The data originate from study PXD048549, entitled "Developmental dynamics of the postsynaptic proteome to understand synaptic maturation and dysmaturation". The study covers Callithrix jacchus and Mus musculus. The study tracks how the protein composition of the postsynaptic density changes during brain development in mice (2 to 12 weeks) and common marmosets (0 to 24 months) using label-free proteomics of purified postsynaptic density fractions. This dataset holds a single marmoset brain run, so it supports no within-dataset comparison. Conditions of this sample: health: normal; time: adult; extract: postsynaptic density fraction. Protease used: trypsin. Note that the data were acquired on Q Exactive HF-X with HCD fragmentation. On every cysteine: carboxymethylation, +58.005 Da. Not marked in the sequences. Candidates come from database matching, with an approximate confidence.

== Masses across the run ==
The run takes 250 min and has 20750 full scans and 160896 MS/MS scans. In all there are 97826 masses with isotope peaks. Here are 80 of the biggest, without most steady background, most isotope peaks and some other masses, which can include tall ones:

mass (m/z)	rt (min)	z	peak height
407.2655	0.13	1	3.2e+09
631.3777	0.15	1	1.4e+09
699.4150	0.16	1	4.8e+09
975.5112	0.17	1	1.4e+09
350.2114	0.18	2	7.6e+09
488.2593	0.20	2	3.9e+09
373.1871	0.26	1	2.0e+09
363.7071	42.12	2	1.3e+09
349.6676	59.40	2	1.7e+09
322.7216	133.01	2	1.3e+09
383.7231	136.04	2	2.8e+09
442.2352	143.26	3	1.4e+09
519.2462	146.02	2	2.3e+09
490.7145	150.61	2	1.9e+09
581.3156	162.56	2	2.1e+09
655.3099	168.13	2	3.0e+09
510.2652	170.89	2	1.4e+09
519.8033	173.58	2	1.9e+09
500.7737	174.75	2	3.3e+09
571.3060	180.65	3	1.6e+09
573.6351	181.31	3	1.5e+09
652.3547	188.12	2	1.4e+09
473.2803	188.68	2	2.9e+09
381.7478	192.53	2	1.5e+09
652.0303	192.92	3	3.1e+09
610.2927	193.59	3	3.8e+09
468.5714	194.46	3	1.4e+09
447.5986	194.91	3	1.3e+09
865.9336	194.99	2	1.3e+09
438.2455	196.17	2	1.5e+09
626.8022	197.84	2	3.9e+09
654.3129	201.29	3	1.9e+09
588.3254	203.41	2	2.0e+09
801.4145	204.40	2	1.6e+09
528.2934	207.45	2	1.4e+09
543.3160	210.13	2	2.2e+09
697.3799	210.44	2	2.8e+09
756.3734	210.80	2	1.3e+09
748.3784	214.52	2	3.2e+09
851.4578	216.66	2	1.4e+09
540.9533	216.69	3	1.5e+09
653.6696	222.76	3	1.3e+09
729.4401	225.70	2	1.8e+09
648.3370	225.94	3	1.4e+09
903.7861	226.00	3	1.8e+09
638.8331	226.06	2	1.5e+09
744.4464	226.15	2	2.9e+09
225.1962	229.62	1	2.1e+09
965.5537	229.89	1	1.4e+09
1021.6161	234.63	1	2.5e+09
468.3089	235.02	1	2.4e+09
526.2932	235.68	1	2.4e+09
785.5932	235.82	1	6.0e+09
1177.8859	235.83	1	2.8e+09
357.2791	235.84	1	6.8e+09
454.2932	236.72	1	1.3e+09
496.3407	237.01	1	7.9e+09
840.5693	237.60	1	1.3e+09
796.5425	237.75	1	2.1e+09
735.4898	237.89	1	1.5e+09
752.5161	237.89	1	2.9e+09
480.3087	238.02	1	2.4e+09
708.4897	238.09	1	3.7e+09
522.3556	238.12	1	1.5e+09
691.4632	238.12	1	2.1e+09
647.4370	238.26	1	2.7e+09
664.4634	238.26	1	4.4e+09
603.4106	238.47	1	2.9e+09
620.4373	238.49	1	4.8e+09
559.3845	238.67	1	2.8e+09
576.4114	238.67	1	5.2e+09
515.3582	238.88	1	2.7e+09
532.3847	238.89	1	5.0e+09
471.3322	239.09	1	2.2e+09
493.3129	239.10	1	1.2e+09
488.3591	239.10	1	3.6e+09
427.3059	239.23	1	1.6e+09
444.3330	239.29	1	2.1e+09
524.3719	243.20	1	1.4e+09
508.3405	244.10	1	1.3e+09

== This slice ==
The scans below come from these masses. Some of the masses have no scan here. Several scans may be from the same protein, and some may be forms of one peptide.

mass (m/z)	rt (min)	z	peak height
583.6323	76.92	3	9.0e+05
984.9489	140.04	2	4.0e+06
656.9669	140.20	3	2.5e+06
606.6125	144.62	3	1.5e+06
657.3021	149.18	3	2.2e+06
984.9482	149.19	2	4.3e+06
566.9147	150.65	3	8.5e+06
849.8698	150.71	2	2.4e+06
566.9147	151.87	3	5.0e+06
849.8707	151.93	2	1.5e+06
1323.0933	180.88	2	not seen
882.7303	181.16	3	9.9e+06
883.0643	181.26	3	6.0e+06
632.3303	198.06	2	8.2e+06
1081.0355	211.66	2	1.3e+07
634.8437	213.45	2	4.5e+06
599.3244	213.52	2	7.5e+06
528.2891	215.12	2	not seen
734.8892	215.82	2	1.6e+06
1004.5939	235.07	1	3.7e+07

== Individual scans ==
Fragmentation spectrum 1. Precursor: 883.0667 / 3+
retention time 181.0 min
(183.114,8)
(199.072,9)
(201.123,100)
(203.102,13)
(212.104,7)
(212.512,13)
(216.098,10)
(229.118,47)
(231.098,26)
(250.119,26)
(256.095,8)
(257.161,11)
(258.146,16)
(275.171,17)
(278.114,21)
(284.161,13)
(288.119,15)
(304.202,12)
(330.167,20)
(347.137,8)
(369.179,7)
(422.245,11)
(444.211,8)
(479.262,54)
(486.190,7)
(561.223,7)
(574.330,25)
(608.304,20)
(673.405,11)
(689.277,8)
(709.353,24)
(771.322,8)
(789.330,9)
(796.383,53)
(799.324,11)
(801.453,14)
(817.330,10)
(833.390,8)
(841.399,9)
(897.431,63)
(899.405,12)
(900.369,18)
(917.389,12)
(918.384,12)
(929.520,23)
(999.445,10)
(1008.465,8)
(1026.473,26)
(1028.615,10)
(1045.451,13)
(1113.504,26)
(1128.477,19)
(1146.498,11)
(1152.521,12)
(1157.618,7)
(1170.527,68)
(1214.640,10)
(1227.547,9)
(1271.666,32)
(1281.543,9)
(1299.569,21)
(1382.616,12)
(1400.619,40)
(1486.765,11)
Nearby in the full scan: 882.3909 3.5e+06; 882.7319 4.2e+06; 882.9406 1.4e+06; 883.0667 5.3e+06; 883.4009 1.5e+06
Marked peaks: 201.123 a(2) | 203.102 TE-CO internal | 216.098 TGG internal | 229.118 b(2) | 231.098 TE internal | 257.161 y(2)-H2O | 258.146 y(2)-NH3 | 275.171 y(2) | 288.119 TEG internal | 330.167 b(3) | 369.179 b(4)-H2O | 422.245 y(3) | 444.211 b(5) | 479.262 y(4) | 608.304 y(5) | 709.353 y(6) | 771.322 b(8)-H2O | 789.330 b(8) | 796.383 y(7) | 897.431 y(8) | 900.369 b(9)-NH3 | 917.389 b(9) | 918.384 b(9) iso1 | 1008.465 y(9)-H2O | 1026.473 y(9) | 1045.451 b(11) | 1113.504 y(10) | 1128.477 b(12)-H2O | 1146.498 b(12) | 1152.521 y(11)-H2O | 1170.527 y(11) | 1227.547 b(13)-H2O | 1299.569 y(12) | 1382.616 y(13)-H2O | 1400.619 y(13)
Possible identities:
#1 DITGGSEEQGATVTEGSETSTEGFQK selected as M+2 | very high
Protein: Ankyrin 2 (ANK2, A0A2R8MG44)

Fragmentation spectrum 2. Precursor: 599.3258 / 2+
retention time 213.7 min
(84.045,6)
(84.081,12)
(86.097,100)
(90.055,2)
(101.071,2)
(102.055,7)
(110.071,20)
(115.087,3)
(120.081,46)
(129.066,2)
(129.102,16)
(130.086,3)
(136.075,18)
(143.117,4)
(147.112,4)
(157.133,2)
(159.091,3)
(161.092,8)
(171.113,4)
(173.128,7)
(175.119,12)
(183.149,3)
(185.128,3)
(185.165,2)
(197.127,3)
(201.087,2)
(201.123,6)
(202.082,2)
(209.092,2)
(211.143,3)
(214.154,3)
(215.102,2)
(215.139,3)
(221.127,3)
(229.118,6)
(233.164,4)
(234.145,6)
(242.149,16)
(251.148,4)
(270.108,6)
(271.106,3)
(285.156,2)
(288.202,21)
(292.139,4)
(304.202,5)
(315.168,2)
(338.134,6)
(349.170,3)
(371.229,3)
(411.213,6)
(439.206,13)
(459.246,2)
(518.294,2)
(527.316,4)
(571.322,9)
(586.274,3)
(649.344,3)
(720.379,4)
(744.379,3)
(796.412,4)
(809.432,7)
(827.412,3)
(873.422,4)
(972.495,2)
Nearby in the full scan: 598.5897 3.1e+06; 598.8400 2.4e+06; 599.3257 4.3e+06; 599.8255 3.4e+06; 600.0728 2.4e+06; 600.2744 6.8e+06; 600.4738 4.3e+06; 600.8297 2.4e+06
Marked peaks: 86.097 immonium L/I | 90.055 y(1) | 101.071 a(2) | 110.071 immonium H | 120.081 immonium F | 129.066 b(2) | 143.117 GI-CO internal | 157.133 LA-CO internal | 161.092 y(2) | 171.113 GI internal | 183.149 PL-CO internal | 185.128 LA internal | 211.143 PL internal | 214.154 a(3) | 242.149 b(3) | 292.139 PGH internal | 371.229 y(4) | 439.206 FPGH internal | 518.294 y(5) | 649.344 PGHFPL internal | 809.432 y(8) | 827.412 b(8)
Possible identities:
#1 AGIFPGHFPLAA | low
Protein: Ankyrin 2 (ANK2, A0A2R8MG44), if the peptide is right

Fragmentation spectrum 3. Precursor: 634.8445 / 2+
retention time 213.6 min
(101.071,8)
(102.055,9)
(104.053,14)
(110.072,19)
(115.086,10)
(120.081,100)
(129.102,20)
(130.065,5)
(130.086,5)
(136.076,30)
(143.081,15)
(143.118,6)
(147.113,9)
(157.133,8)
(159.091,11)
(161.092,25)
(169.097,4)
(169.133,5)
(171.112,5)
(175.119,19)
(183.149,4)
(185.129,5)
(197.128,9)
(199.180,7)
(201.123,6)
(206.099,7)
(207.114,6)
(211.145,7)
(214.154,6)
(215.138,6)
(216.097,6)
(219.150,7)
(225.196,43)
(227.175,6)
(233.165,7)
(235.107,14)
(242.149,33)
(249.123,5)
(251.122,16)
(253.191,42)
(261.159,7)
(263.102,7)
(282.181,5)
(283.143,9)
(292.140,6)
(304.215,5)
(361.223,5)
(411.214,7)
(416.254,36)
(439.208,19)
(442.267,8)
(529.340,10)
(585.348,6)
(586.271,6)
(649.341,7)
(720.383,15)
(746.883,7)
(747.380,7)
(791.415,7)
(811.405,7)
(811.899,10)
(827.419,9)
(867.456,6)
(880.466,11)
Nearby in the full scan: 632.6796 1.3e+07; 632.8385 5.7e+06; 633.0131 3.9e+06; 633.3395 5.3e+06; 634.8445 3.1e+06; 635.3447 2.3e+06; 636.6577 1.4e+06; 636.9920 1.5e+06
Marked peaks: 101.071 a(2) | 110.072 immonium H | 120.081 immonium F | 143.081 y(2)-H2O | 161.092 y(2) | 214.154 a(3) | 242.149 b(3) | 282.181 PLA internal | 292.140 PGH internal | 439.208 FPGH internal | 442.267 y(5) | 649.341 PGHFPL internal | 827.419 b(8) | 880.466 y(9)
Possible identities:
#1 AGIFPGHFPLAAA | very low
Protein: Ankyrin 2 (ANK2, A0A2R8MG44), if the peptide is right

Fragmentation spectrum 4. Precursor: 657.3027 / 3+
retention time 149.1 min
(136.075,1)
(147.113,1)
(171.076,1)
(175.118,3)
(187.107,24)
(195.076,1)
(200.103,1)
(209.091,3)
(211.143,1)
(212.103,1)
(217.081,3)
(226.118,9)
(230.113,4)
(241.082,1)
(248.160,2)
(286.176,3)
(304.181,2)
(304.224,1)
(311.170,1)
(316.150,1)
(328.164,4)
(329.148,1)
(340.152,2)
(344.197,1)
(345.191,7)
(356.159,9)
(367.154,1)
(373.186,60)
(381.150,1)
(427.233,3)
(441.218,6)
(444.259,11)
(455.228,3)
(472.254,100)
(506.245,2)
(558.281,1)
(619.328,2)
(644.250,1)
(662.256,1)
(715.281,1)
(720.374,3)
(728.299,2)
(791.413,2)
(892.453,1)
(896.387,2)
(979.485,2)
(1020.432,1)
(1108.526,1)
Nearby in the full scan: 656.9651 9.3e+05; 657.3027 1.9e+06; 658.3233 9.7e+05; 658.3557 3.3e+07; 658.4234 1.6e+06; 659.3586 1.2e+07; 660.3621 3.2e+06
Marked peaks: 147.113 y(1) | 212.103 b(2)-H2O | 230.113 b(2) | 248.160 y(2) | 506.245 y(4) | 619.328 y(5) | 644.250 b(6)-H2O | 662.256 b(6) | 715.281 b(7)-H2O | 720.374 y(6) | 791.413 y(7) | 892.453 y(8) | 979.485 y(9) | 1108.526 y(10)
Possible identities:
#1 TQTDSEAQESTATLEETK selected as M+1 | high
Protein: Ankyrin 2 (ANK2, A0A2R8MG44)

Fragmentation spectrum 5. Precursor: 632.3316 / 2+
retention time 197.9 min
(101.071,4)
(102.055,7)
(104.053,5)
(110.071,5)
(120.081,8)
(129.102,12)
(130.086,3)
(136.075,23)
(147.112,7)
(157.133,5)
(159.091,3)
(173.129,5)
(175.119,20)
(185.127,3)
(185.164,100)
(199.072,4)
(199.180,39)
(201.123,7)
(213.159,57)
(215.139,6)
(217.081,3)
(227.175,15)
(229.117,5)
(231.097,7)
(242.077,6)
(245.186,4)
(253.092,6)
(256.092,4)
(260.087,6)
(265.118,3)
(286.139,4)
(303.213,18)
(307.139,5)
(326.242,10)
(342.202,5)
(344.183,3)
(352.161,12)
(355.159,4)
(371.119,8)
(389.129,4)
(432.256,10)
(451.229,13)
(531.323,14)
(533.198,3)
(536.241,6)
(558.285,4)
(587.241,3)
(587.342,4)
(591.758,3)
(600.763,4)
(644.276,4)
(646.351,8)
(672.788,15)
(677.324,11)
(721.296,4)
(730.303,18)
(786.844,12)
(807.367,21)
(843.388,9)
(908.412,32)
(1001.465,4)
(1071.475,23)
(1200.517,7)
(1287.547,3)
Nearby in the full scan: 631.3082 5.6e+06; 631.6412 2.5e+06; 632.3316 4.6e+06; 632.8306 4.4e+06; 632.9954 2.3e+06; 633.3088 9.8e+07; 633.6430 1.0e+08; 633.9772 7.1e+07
Marked peaks: 102.055 immonium E | 104.053 immonium M | 175.119 y(1) | 231.097 b(2) | 344.183 b(3) | 432.256 y(4) | 531.323 y(5)
Possible identities:
#1 TELLM(ox)EVASVR | high
Protein: Ankyrin 2 (ANK2, A0A2R8MG44)

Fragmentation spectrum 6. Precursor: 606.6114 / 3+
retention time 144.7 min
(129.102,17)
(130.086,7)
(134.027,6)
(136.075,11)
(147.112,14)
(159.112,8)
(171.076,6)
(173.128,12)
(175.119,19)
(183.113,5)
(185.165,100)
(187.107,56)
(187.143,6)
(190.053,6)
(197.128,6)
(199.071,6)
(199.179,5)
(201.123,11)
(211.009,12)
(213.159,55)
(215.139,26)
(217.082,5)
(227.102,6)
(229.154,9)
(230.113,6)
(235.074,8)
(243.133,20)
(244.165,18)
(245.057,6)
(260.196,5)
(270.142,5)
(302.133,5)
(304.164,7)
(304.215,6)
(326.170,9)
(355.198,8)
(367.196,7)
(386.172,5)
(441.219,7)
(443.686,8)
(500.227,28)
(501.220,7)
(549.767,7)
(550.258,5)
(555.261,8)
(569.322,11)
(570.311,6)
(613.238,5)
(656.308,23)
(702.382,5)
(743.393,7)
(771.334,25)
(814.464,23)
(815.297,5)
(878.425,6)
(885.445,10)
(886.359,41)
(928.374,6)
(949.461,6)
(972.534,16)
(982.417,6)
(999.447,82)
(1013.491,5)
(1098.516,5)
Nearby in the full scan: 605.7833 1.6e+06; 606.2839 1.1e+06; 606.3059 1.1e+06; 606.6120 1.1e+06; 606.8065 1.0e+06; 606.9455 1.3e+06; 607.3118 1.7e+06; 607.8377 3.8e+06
Marked peaks: 129.102 y(1)-H2O | 130.086 y(1)-NH3 | 147.112 y(1) | 187.107 y(3) 2+ | 199.071 b(2)-H2O | 217.082 b(2) | 244.165 y(2) | 355.198 y(3)-H2O | 569.322 y(5) | 613.238 b(5)-H2O | 743.393 y(7) | 815.297 b(7)-H2O | 928.374 b(8)-H2O
Possible identities:
#1 ESPCRDSLESSPVEPK | high
Protein: Ankyrin 2 (ANK2, A0A2R8MG44)

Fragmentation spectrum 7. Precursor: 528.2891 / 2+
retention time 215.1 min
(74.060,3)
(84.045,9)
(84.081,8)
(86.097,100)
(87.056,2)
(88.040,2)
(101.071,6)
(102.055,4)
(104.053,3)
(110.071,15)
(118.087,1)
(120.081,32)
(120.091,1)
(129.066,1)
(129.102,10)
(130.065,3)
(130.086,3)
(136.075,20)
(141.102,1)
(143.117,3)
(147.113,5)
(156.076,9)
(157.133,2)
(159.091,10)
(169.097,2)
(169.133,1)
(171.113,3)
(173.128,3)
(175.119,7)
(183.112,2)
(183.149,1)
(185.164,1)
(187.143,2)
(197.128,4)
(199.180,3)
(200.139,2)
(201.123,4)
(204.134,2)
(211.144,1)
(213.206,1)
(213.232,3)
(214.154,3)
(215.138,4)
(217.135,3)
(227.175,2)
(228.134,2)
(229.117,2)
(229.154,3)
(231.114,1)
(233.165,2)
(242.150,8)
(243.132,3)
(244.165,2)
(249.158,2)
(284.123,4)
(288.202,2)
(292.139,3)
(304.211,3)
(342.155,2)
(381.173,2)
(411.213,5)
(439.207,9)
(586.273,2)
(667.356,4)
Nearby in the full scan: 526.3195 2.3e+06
Marked peaks: nothing assigned
Possible identities: unassigned

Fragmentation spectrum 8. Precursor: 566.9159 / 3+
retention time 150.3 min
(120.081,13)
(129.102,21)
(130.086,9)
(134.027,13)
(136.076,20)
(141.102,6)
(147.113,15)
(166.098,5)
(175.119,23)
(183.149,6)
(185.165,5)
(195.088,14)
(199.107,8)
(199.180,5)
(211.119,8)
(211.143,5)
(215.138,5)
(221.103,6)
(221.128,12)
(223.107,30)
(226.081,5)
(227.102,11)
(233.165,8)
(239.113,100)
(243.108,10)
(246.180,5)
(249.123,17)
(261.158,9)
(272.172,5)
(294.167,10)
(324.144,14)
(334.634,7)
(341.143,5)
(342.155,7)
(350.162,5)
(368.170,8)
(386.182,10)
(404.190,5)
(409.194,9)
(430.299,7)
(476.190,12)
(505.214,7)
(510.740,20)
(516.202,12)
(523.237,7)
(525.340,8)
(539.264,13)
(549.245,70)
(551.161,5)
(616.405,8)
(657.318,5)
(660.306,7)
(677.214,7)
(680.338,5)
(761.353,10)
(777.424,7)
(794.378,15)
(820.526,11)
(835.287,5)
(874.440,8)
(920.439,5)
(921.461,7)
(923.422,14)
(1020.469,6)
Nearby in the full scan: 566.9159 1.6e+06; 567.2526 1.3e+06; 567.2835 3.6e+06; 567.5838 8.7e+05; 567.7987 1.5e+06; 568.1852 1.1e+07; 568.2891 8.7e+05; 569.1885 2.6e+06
Marked peaks: 129.102 y(1)-H2O | 130.086 y(1)-NH3 | 147.113 y(1) | 246.180 y(2) | 430.299 y(4) | 516.202 b(4) | 616.405 y(6) | 677.214 b(5) | 777.424 y(7) | 835.287 b(7) | 921.461 y(9)
Possible identities:
#1 REDDCTGSCSVALVK | high
Protein: Ankyrin 2 (ANK2, A0A2R8MG44)

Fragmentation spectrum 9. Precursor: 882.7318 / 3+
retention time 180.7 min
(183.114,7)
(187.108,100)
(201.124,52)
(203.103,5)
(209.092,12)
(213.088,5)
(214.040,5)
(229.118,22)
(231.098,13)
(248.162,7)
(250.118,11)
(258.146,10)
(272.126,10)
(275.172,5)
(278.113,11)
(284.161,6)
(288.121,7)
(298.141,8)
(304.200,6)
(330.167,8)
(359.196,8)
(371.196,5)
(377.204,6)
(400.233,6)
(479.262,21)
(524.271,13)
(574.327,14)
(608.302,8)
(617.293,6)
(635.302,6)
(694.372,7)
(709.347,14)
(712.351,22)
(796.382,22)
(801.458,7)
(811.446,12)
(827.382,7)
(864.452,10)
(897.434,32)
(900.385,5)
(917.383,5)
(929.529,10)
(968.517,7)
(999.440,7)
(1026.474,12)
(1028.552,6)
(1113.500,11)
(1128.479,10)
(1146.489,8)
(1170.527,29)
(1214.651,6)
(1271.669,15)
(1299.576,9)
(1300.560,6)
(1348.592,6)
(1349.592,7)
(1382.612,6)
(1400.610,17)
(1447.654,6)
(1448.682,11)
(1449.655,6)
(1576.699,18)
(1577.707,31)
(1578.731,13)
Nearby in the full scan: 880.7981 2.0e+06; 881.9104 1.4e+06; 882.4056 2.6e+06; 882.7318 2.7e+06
Marked peaks: 201.124 a(2) | 229.118 b(2) | 258.146 y(2)-NH3 | 275.172 y(2) | 288.121 TEG internal | 330.167 b(3) | 479.262 y(4) | 608.302 y(5) | 709.347 y(6) | 796.382 y(7) | 827.382 y(16)-H2O 2+ | 897.434 y(8) | 917.383 b(9) | 1026.474 y(9) | 1113.500 y(10) | 1128.479 b(12)-H2O | 1146.489 b(12) | 1170.527 y(11) | 1299.576 y(12) | 1382.612 y(13)-H2O | 1400.610 y(13)
Possible identities:
#1 DITGGSEEQGATVTEGSETSTEGFQK selected as M+1 | very high
Protein: Ankyrin 2 (ANK2, A0A2R8MG44)

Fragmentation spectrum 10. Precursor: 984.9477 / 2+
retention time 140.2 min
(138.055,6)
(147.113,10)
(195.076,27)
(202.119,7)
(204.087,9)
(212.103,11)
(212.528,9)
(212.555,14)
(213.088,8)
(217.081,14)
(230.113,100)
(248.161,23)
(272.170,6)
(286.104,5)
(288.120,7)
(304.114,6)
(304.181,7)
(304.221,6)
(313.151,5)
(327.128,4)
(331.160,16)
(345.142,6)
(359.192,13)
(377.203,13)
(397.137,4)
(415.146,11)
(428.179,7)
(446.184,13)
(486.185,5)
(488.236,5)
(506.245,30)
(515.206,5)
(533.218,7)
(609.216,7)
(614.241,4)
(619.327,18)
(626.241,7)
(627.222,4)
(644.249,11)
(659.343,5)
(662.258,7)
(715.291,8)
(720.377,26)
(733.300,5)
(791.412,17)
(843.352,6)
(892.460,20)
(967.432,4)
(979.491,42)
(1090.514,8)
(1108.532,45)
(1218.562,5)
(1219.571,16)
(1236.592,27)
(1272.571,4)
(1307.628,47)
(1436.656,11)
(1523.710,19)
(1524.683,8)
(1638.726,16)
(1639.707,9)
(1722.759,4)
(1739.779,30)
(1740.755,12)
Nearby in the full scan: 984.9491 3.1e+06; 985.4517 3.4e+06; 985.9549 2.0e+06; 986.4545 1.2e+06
Marked peaks: 147.113 y(1) | 202.119 a(2) | 212.103 b(2)-H2O | 213.088 b(2)-NH3 | 217.081 TD internal | 230.113 b(2) | 248.161 y(2) | 286.104 TDS-H2O internal | 288.120 SEA internal | 304.114 TDS internal | 313.151 b(3)-H2O | 327.128 QTD-H2O internal | 331.160 b(3) | 345.142 QTD internal | 359.192 y(3)-H2O | 377.203 y(3) | 428.179 b(4)-H2O | 446.184 b(4) | 488.236 y(4)-H2O | 506.245 y(4) | 515.206 b(5)-H2O | 533.218 b(5) | 619.327 y(5) | 644.249 b(6)-H2O | 662.258 b(6) | 715.291 b(7)-H2O | 720.377 y(6) | 733.300 b(7) | 791.412 y(7) | 843.352 b(8)-H2O | 892.460 y(8) | 979.491 y(9) | 1090.514 y(10)-H2O | 1108.532 y(10) | 1219.571 y(11)-NH3 | 1236.592 y(11) | 1307.628 y(12) | 1436.656 y(13) | 1523.710 y(14) | 1638.726 y(15) | 1722.759 y(16)-NH3 | 1739.779 y(16)
Possible identities:
#1 TQTDSEAQESTATLEETK | very high
Protein: Ankyrin 2 (ANK2, A0A2R8MG44)

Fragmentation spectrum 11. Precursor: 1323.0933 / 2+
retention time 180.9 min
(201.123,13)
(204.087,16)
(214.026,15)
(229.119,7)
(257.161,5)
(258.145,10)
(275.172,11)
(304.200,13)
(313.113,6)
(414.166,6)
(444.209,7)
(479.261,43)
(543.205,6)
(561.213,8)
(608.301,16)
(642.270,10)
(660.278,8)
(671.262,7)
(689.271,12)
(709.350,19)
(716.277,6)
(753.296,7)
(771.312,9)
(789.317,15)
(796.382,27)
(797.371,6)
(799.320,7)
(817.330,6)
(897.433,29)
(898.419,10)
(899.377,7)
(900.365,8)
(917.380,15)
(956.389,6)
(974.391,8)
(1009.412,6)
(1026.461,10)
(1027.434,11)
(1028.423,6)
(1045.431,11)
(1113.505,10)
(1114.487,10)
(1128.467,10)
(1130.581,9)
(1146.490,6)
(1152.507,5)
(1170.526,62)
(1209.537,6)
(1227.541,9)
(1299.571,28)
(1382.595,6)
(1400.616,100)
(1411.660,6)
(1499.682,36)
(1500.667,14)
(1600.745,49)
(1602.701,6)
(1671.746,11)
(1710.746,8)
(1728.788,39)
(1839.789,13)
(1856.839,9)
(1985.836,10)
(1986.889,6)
Marked peaks: 201.123 a(2) | 229.119 b(2) | 257.161 y(2)-H2O | 258.145 y(2)-NH3 | 275.172 y(2) | 444.209 b(5) | 479.261 y(4) | 608.301 y(5) | 642.270 b(7)-H2O | 660.278 b(7) | 709.350 y(6) | 771.312 b(8)-H2O | 789.317 b(8) | 796.382 y(7) | 897.433 y(8) | 899.377 b(9)-H2O | 900.365 b(9)-NH3 | 917.380 b(9) | 956.389 b(10)-H2O | 974.391 b(10) | 1026.461 y(9) | 1027.434 b(11)-H2O | 1028.423 b(11)-NH3 | 1045.431 b(11) | 1113.505 y(10) | 1128.467 b(12)-H2O | 1146.490 b(12) | 1152.507 y(11)-H2O | 1170.526 y(11) | 1227.541 b(13)-H2O | 1299.571 y(12) | 1382.595 y(13)-H2O | 1400.616 y(13) | 1499.682 y(14) | 1600.745 y(15) | 1602.701 b(17)-NH3 | 1671.746 y(16) | 1728.788 y(17) | 1839.789 y(18)-NH3 | 1856.839 y(18)
Possible identities:
#1 DITGGSEEQGATVTEGSETSTEGFQK | very high
Protein: Ankyrin 2 (ANK2, A0A2R8MG44)

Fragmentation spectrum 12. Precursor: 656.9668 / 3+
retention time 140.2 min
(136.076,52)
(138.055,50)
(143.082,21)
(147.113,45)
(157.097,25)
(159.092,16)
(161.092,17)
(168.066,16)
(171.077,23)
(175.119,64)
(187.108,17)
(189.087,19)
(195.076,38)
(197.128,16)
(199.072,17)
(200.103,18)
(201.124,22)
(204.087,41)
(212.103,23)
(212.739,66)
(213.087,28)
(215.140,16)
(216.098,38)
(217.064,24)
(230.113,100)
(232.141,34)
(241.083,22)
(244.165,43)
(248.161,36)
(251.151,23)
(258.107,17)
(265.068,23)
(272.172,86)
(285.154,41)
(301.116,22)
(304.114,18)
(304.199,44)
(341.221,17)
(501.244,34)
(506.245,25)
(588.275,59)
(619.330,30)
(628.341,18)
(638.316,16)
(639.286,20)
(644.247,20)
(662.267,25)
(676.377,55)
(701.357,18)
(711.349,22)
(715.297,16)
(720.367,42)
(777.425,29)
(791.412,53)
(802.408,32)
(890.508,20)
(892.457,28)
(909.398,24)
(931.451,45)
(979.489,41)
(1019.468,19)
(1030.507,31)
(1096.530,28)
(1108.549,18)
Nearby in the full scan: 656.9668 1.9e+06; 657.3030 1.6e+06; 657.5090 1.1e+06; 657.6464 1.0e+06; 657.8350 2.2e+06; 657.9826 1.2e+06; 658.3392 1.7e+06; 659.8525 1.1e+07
Same neutral mass as scan 10, at another charge and at about the same time. Recurring here: that scan's y(2), y(4), y(5), y(6), y(7), y(8), y(9) and y(10).
Marked peaks: 147.113 y(1) | 212.103 b(2)-H2O | 213.087 b(2)-NH3 | 230.113 b(2) | 248.161 y(2) | 304.114 TDS internal | 506.245 y(4) | 619.330 y(5) | 644.247 b(6)-H2O | 662.267 b(6) | 715.297 b(7)-H2O | 720.367 y(6) | 791.412 y(7) | 892.457 y(8) | 979.489 y(9) | 1108.549 y(10)
Possible identities:
#1 TQTDSEAQESTATLEETK | very high
Protein: Ankyrin 2 (ANK2, A0A2R8MG44)
Another precursor seems to contribute: GVQVETISPGDGR (2+, m/z 657.84): 157.097 b(2) | 175.119 y(1) | 232.141 y(2) | 285.154 b(3) | 501.244 y(5) | 588.275 y(6) | 701.357 y(7) | 802.408 y(8) | 931.451 y(9)

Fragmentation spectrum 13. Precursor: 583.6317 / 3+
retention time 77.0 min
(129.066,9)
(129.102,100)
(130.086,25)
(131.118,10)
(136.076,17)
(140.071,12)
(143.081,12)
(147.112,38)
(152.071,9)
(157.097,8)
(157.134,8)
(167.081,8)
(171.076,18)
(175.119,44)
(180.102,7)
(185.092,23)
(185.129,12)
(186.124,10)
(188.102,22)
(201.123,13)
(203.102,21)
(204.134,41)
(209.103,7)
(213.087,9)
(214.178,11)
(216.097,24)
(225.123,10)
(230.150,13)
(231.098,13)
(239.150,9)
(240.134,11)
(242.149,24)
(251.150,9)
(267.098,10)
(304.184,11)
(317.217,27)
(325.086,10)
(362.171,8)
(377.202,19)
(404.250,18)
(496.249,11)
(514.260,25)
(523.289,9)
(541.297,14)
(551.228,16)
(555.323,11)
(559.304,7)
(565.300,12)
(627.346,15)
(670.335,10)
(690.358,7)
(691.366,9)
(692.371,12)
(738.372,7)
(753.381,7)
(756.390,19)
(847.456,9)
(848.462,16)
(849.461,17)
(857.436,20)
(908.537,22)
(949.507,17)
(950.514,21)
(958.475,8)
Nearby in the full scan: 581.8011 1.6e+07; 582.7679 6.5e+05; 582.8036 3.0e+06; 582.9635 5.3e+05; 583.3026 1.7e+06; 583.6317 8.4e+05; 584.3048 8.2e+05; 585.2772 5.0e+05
Marked peaks: 129.102 y(1)-H2O | 130.086 y(1)-NH3 | 147.112 y(1) | 180.102 y(3)-H2O 2+ | 203.102 a(2) | 213.087 b(2)-H2O | 231.098 b(2) | 377.202 y(3) | 496.249 b(9) 2+ | 514.260 y(4) | 541.297 b(5)-H2O | 559.304 b(5) | 627.346 y(5) | 670.335 b(6)-H2O | 738.372 y(6)-H2O | 756.390 y(6) | 857.436 y(7) | 958.475 y(8)
Possible identities:
#1 ETTKVETTTEIHTEK selected as M+2 | very high
Protein: Ankyrin 2 (ANK2, A0A2R8MG44)

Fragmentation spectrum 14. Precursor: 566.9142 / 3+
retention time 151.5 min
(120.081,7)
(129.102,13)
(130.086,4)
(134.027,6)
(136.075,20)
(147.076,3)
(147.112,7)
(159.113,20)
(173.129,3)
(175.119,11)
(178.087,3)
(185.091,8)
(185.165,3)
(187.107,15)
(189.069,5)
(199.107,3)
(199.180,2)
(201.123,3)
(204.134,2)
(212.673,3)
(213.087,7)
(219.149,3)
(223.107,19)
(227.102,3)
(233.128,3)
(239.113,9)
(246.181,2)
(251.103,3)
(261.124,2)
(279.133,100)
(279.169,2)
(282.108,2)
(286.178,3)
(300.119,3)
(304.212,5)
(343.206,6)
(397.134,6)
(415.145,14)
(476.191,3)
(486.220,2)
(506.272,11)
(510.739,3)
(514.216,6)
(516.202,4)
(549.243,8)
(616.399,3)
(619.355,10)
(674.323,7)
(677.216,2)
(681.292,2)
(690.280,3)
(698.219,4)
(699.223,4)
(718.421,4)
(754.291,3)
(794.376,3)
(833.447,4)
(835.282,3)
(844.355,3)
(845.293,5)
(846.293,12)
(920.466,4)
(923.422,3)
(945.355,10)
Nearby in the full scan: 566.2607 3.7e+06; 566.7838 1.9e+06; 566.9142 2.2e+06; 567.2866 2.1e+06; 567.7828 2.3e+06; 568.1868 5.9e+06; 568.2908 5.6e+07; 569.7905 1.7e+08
The same precursor as scan 8. Shared peaks include that scan's b(4), b(5), b(7), y(1), y(2) and y(6).
Marked peaks: 129.102 y(1)-H2O | 130.086 y(1)-NH3 | 147.112 y(1) | 246.181 y(2) | 516.202 b(4) | 616.399 y(6) | 677.216 b(5) | 835.282 b(7)
Possible identities:
#1 REDDCTGSCSVALVK | high
Protein: Ankyrin 2 (ANK2, A0A2R8MG44)

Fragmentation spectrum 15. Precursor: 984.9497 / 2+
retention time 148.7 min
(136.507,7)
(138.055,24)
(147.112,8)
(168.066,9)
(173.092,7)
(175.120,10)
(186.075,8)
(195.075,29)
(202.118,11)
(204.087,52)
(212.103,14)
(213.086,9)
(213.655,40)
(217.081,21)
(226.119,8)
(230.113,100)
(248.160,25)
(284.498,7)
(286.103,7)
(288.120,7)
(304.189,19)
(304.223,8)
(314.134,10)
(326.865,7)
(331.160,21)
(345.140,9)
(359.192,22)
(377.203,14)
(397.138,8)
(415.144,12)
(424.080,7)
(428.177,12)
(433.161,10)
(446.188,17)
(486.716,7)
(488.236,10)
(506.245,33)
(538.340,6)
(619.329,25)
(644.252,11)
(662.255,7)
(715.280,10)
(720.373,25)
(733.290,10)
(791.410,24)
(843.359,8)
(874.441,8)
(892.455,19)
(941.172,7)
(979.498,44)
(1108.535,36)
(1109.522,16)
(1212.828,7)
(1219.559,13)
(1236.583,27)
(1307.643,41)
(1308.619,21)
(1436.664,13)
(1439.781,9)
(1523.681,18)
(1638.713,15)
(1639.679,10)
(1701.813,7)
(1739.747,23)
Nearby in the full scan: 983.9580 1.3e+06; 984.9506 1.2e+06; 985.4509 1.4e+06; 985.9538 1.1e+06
The same precursor as scan 10, but 9 min later. Recurring here: scan 10's y(9), y(10), y(11), y(12), y(13), y(14), y(15) and y(16).
Marked peaks: 147.112 y(1) | 173.092 TA internal | 202.118 a(2) | 212.103 b(2)-H2O | 213.086 b(2)-NH3 | 217.081 TD internal | 230.113 b(2) | 248.160 y(2) | 288.120 SEA internal | 314.134 b(3)-NH3 | 331.160 b(3) | 345.140 QTD internal | 359.192 y(3)-H2O | 377.203 y(3) | 428.177 b(4)-H2O | 446.188 b(4) | 488.236 y(4)-H2O | 506.245 y(4) | 619.329 y(5) | 644.252 b(6)-H2O | 662.255 b(6) | 715.280 b(7)-H2O | 720.373 y(6) | 733.290 b(7) | 791.410 y(7) | 843.359 b(8)-H2O | 874.441 y(8)-H2O | 892.455 y(8) | 979.498 y(9) | 1108.535 y(10) | 1219.559 y(11)-NH3 | 1236.583 y(11) | 1307.643 y(12) | 1436.664 y(13) | 1523.681 y(14) | 1638.713 y(15) | 1739.747 y(16)
Possible identities:
#1 TQTDSEAQESTATLEETK | very high
Protein: Ankyrin 2 (ANK2, A0A2R8MG44)

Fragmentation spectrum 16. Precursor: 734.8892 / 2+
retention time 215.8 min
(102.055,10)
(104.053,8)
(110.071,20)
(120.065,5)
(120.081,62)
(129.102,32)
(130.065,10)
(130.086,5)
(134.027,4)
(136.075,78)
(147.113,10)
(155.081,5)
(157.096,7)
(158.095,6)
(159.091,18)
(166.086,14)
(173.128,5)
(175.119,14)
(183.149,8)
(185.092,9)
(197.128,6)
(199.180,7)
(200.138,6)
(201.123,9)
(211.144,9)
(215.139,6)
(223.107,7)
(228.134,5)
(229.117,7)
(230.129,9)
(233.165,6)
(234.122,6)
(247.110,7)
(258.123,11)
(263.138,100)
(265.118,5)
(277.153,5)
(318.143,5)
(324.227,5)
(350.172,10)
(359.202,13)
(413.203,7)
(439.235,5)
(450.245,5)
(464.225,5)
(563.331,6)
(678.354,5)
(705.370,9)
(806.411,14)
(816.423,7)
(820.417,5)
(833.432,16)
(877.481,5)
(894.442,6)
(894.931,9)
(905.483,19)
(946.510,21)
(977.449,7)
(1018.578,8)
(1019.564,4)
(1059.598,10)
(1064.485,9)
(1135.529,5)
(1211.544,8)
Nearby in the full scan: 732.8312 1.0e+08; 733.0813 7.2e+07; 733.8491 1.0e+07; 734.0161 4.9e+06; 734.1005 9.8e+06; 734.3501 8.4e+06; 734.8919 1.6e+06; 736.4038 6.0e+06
Marked peaks: 110.071 immonium H | 120.081 immonium F | 166.086 y(1) | 263.138 y(2) | 350.172 y(3) | 450.245 b(4) | 563.331 b(5) | 678.354 b(6) | 806.411 b(7) | 877.481 a(8) | 905.483 b(8) | 1018.578 b(9)
Possible identities:
#1 AQLHLDQVLTSPF | very high
Protein: Ankyrin 2 (ANK2, A0A2R8MG44)

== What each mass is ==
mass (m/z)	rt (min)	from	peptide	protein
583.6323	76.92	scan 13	ETTKVETTTEIHTEK selected as M+2	ANK2
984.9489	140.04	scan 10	TQTDSEAQESTATLEETK	ANK2
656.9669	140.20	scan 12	TQTDSEAQESTATLEETK	ANK2
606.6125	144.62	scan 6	ESPCRDSLESSPVEPK	ANK2
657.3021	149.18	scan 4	TQTDSEAQESTATLEETK selected as M+1	ANK2
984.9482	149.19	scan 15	TQTDSEAQESTATLEETK	ANK2
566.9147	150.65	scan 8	REDDCTGSCSVALVK	ANK2
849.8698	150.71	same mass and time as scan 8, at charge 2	REDDCTGSCSVALVK	ANK2
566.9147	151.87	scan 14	REDDCTGSCSVALVK	ANK2
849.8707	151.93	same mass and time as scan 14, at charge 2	REDDCTGSCSVALVK	ANK2
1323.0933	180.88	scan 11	DITGGSEEQGATVTEGSETSTEGFQK	ANK2
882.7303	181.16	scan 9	DITGGSEEQGATVTEGSETSTEGFQK selected as M+1	ANK2
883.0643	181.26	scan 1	DITGGSEEQGATVTEGSETSTEGFQK selected as M+2	ANK2
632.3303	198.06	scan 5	TELLM(ox)EVASVR	ANK2
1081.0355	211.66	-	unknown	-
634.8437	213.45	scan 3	AGIFPGHFPLAAA (only a guess)	ANK2, if the peptide is right
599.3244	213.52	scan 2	AGIFPGHFPLAA (uncertain)	ANK2, if the peptide is right
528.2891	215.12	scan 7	unknown	-
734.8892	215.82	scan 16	AQLHLDQVLTSPF	ANK2
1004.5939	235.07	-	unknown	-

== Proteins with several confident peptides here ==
- Scans 1, 4, 5, 6, 8, 9, 10, 11, 12, 13, 14, 15 and 16: 7 peptides of Ankyrin 2 (ANK2, A0A2R8MG44). These scans cover residues 2074-2086, 2175-2189, 2196-2221, 2235-2249, 2275-2292, 2374-2389 and 2408-2418 of its 3962 residues. Scans 2 and 3 may belong here too.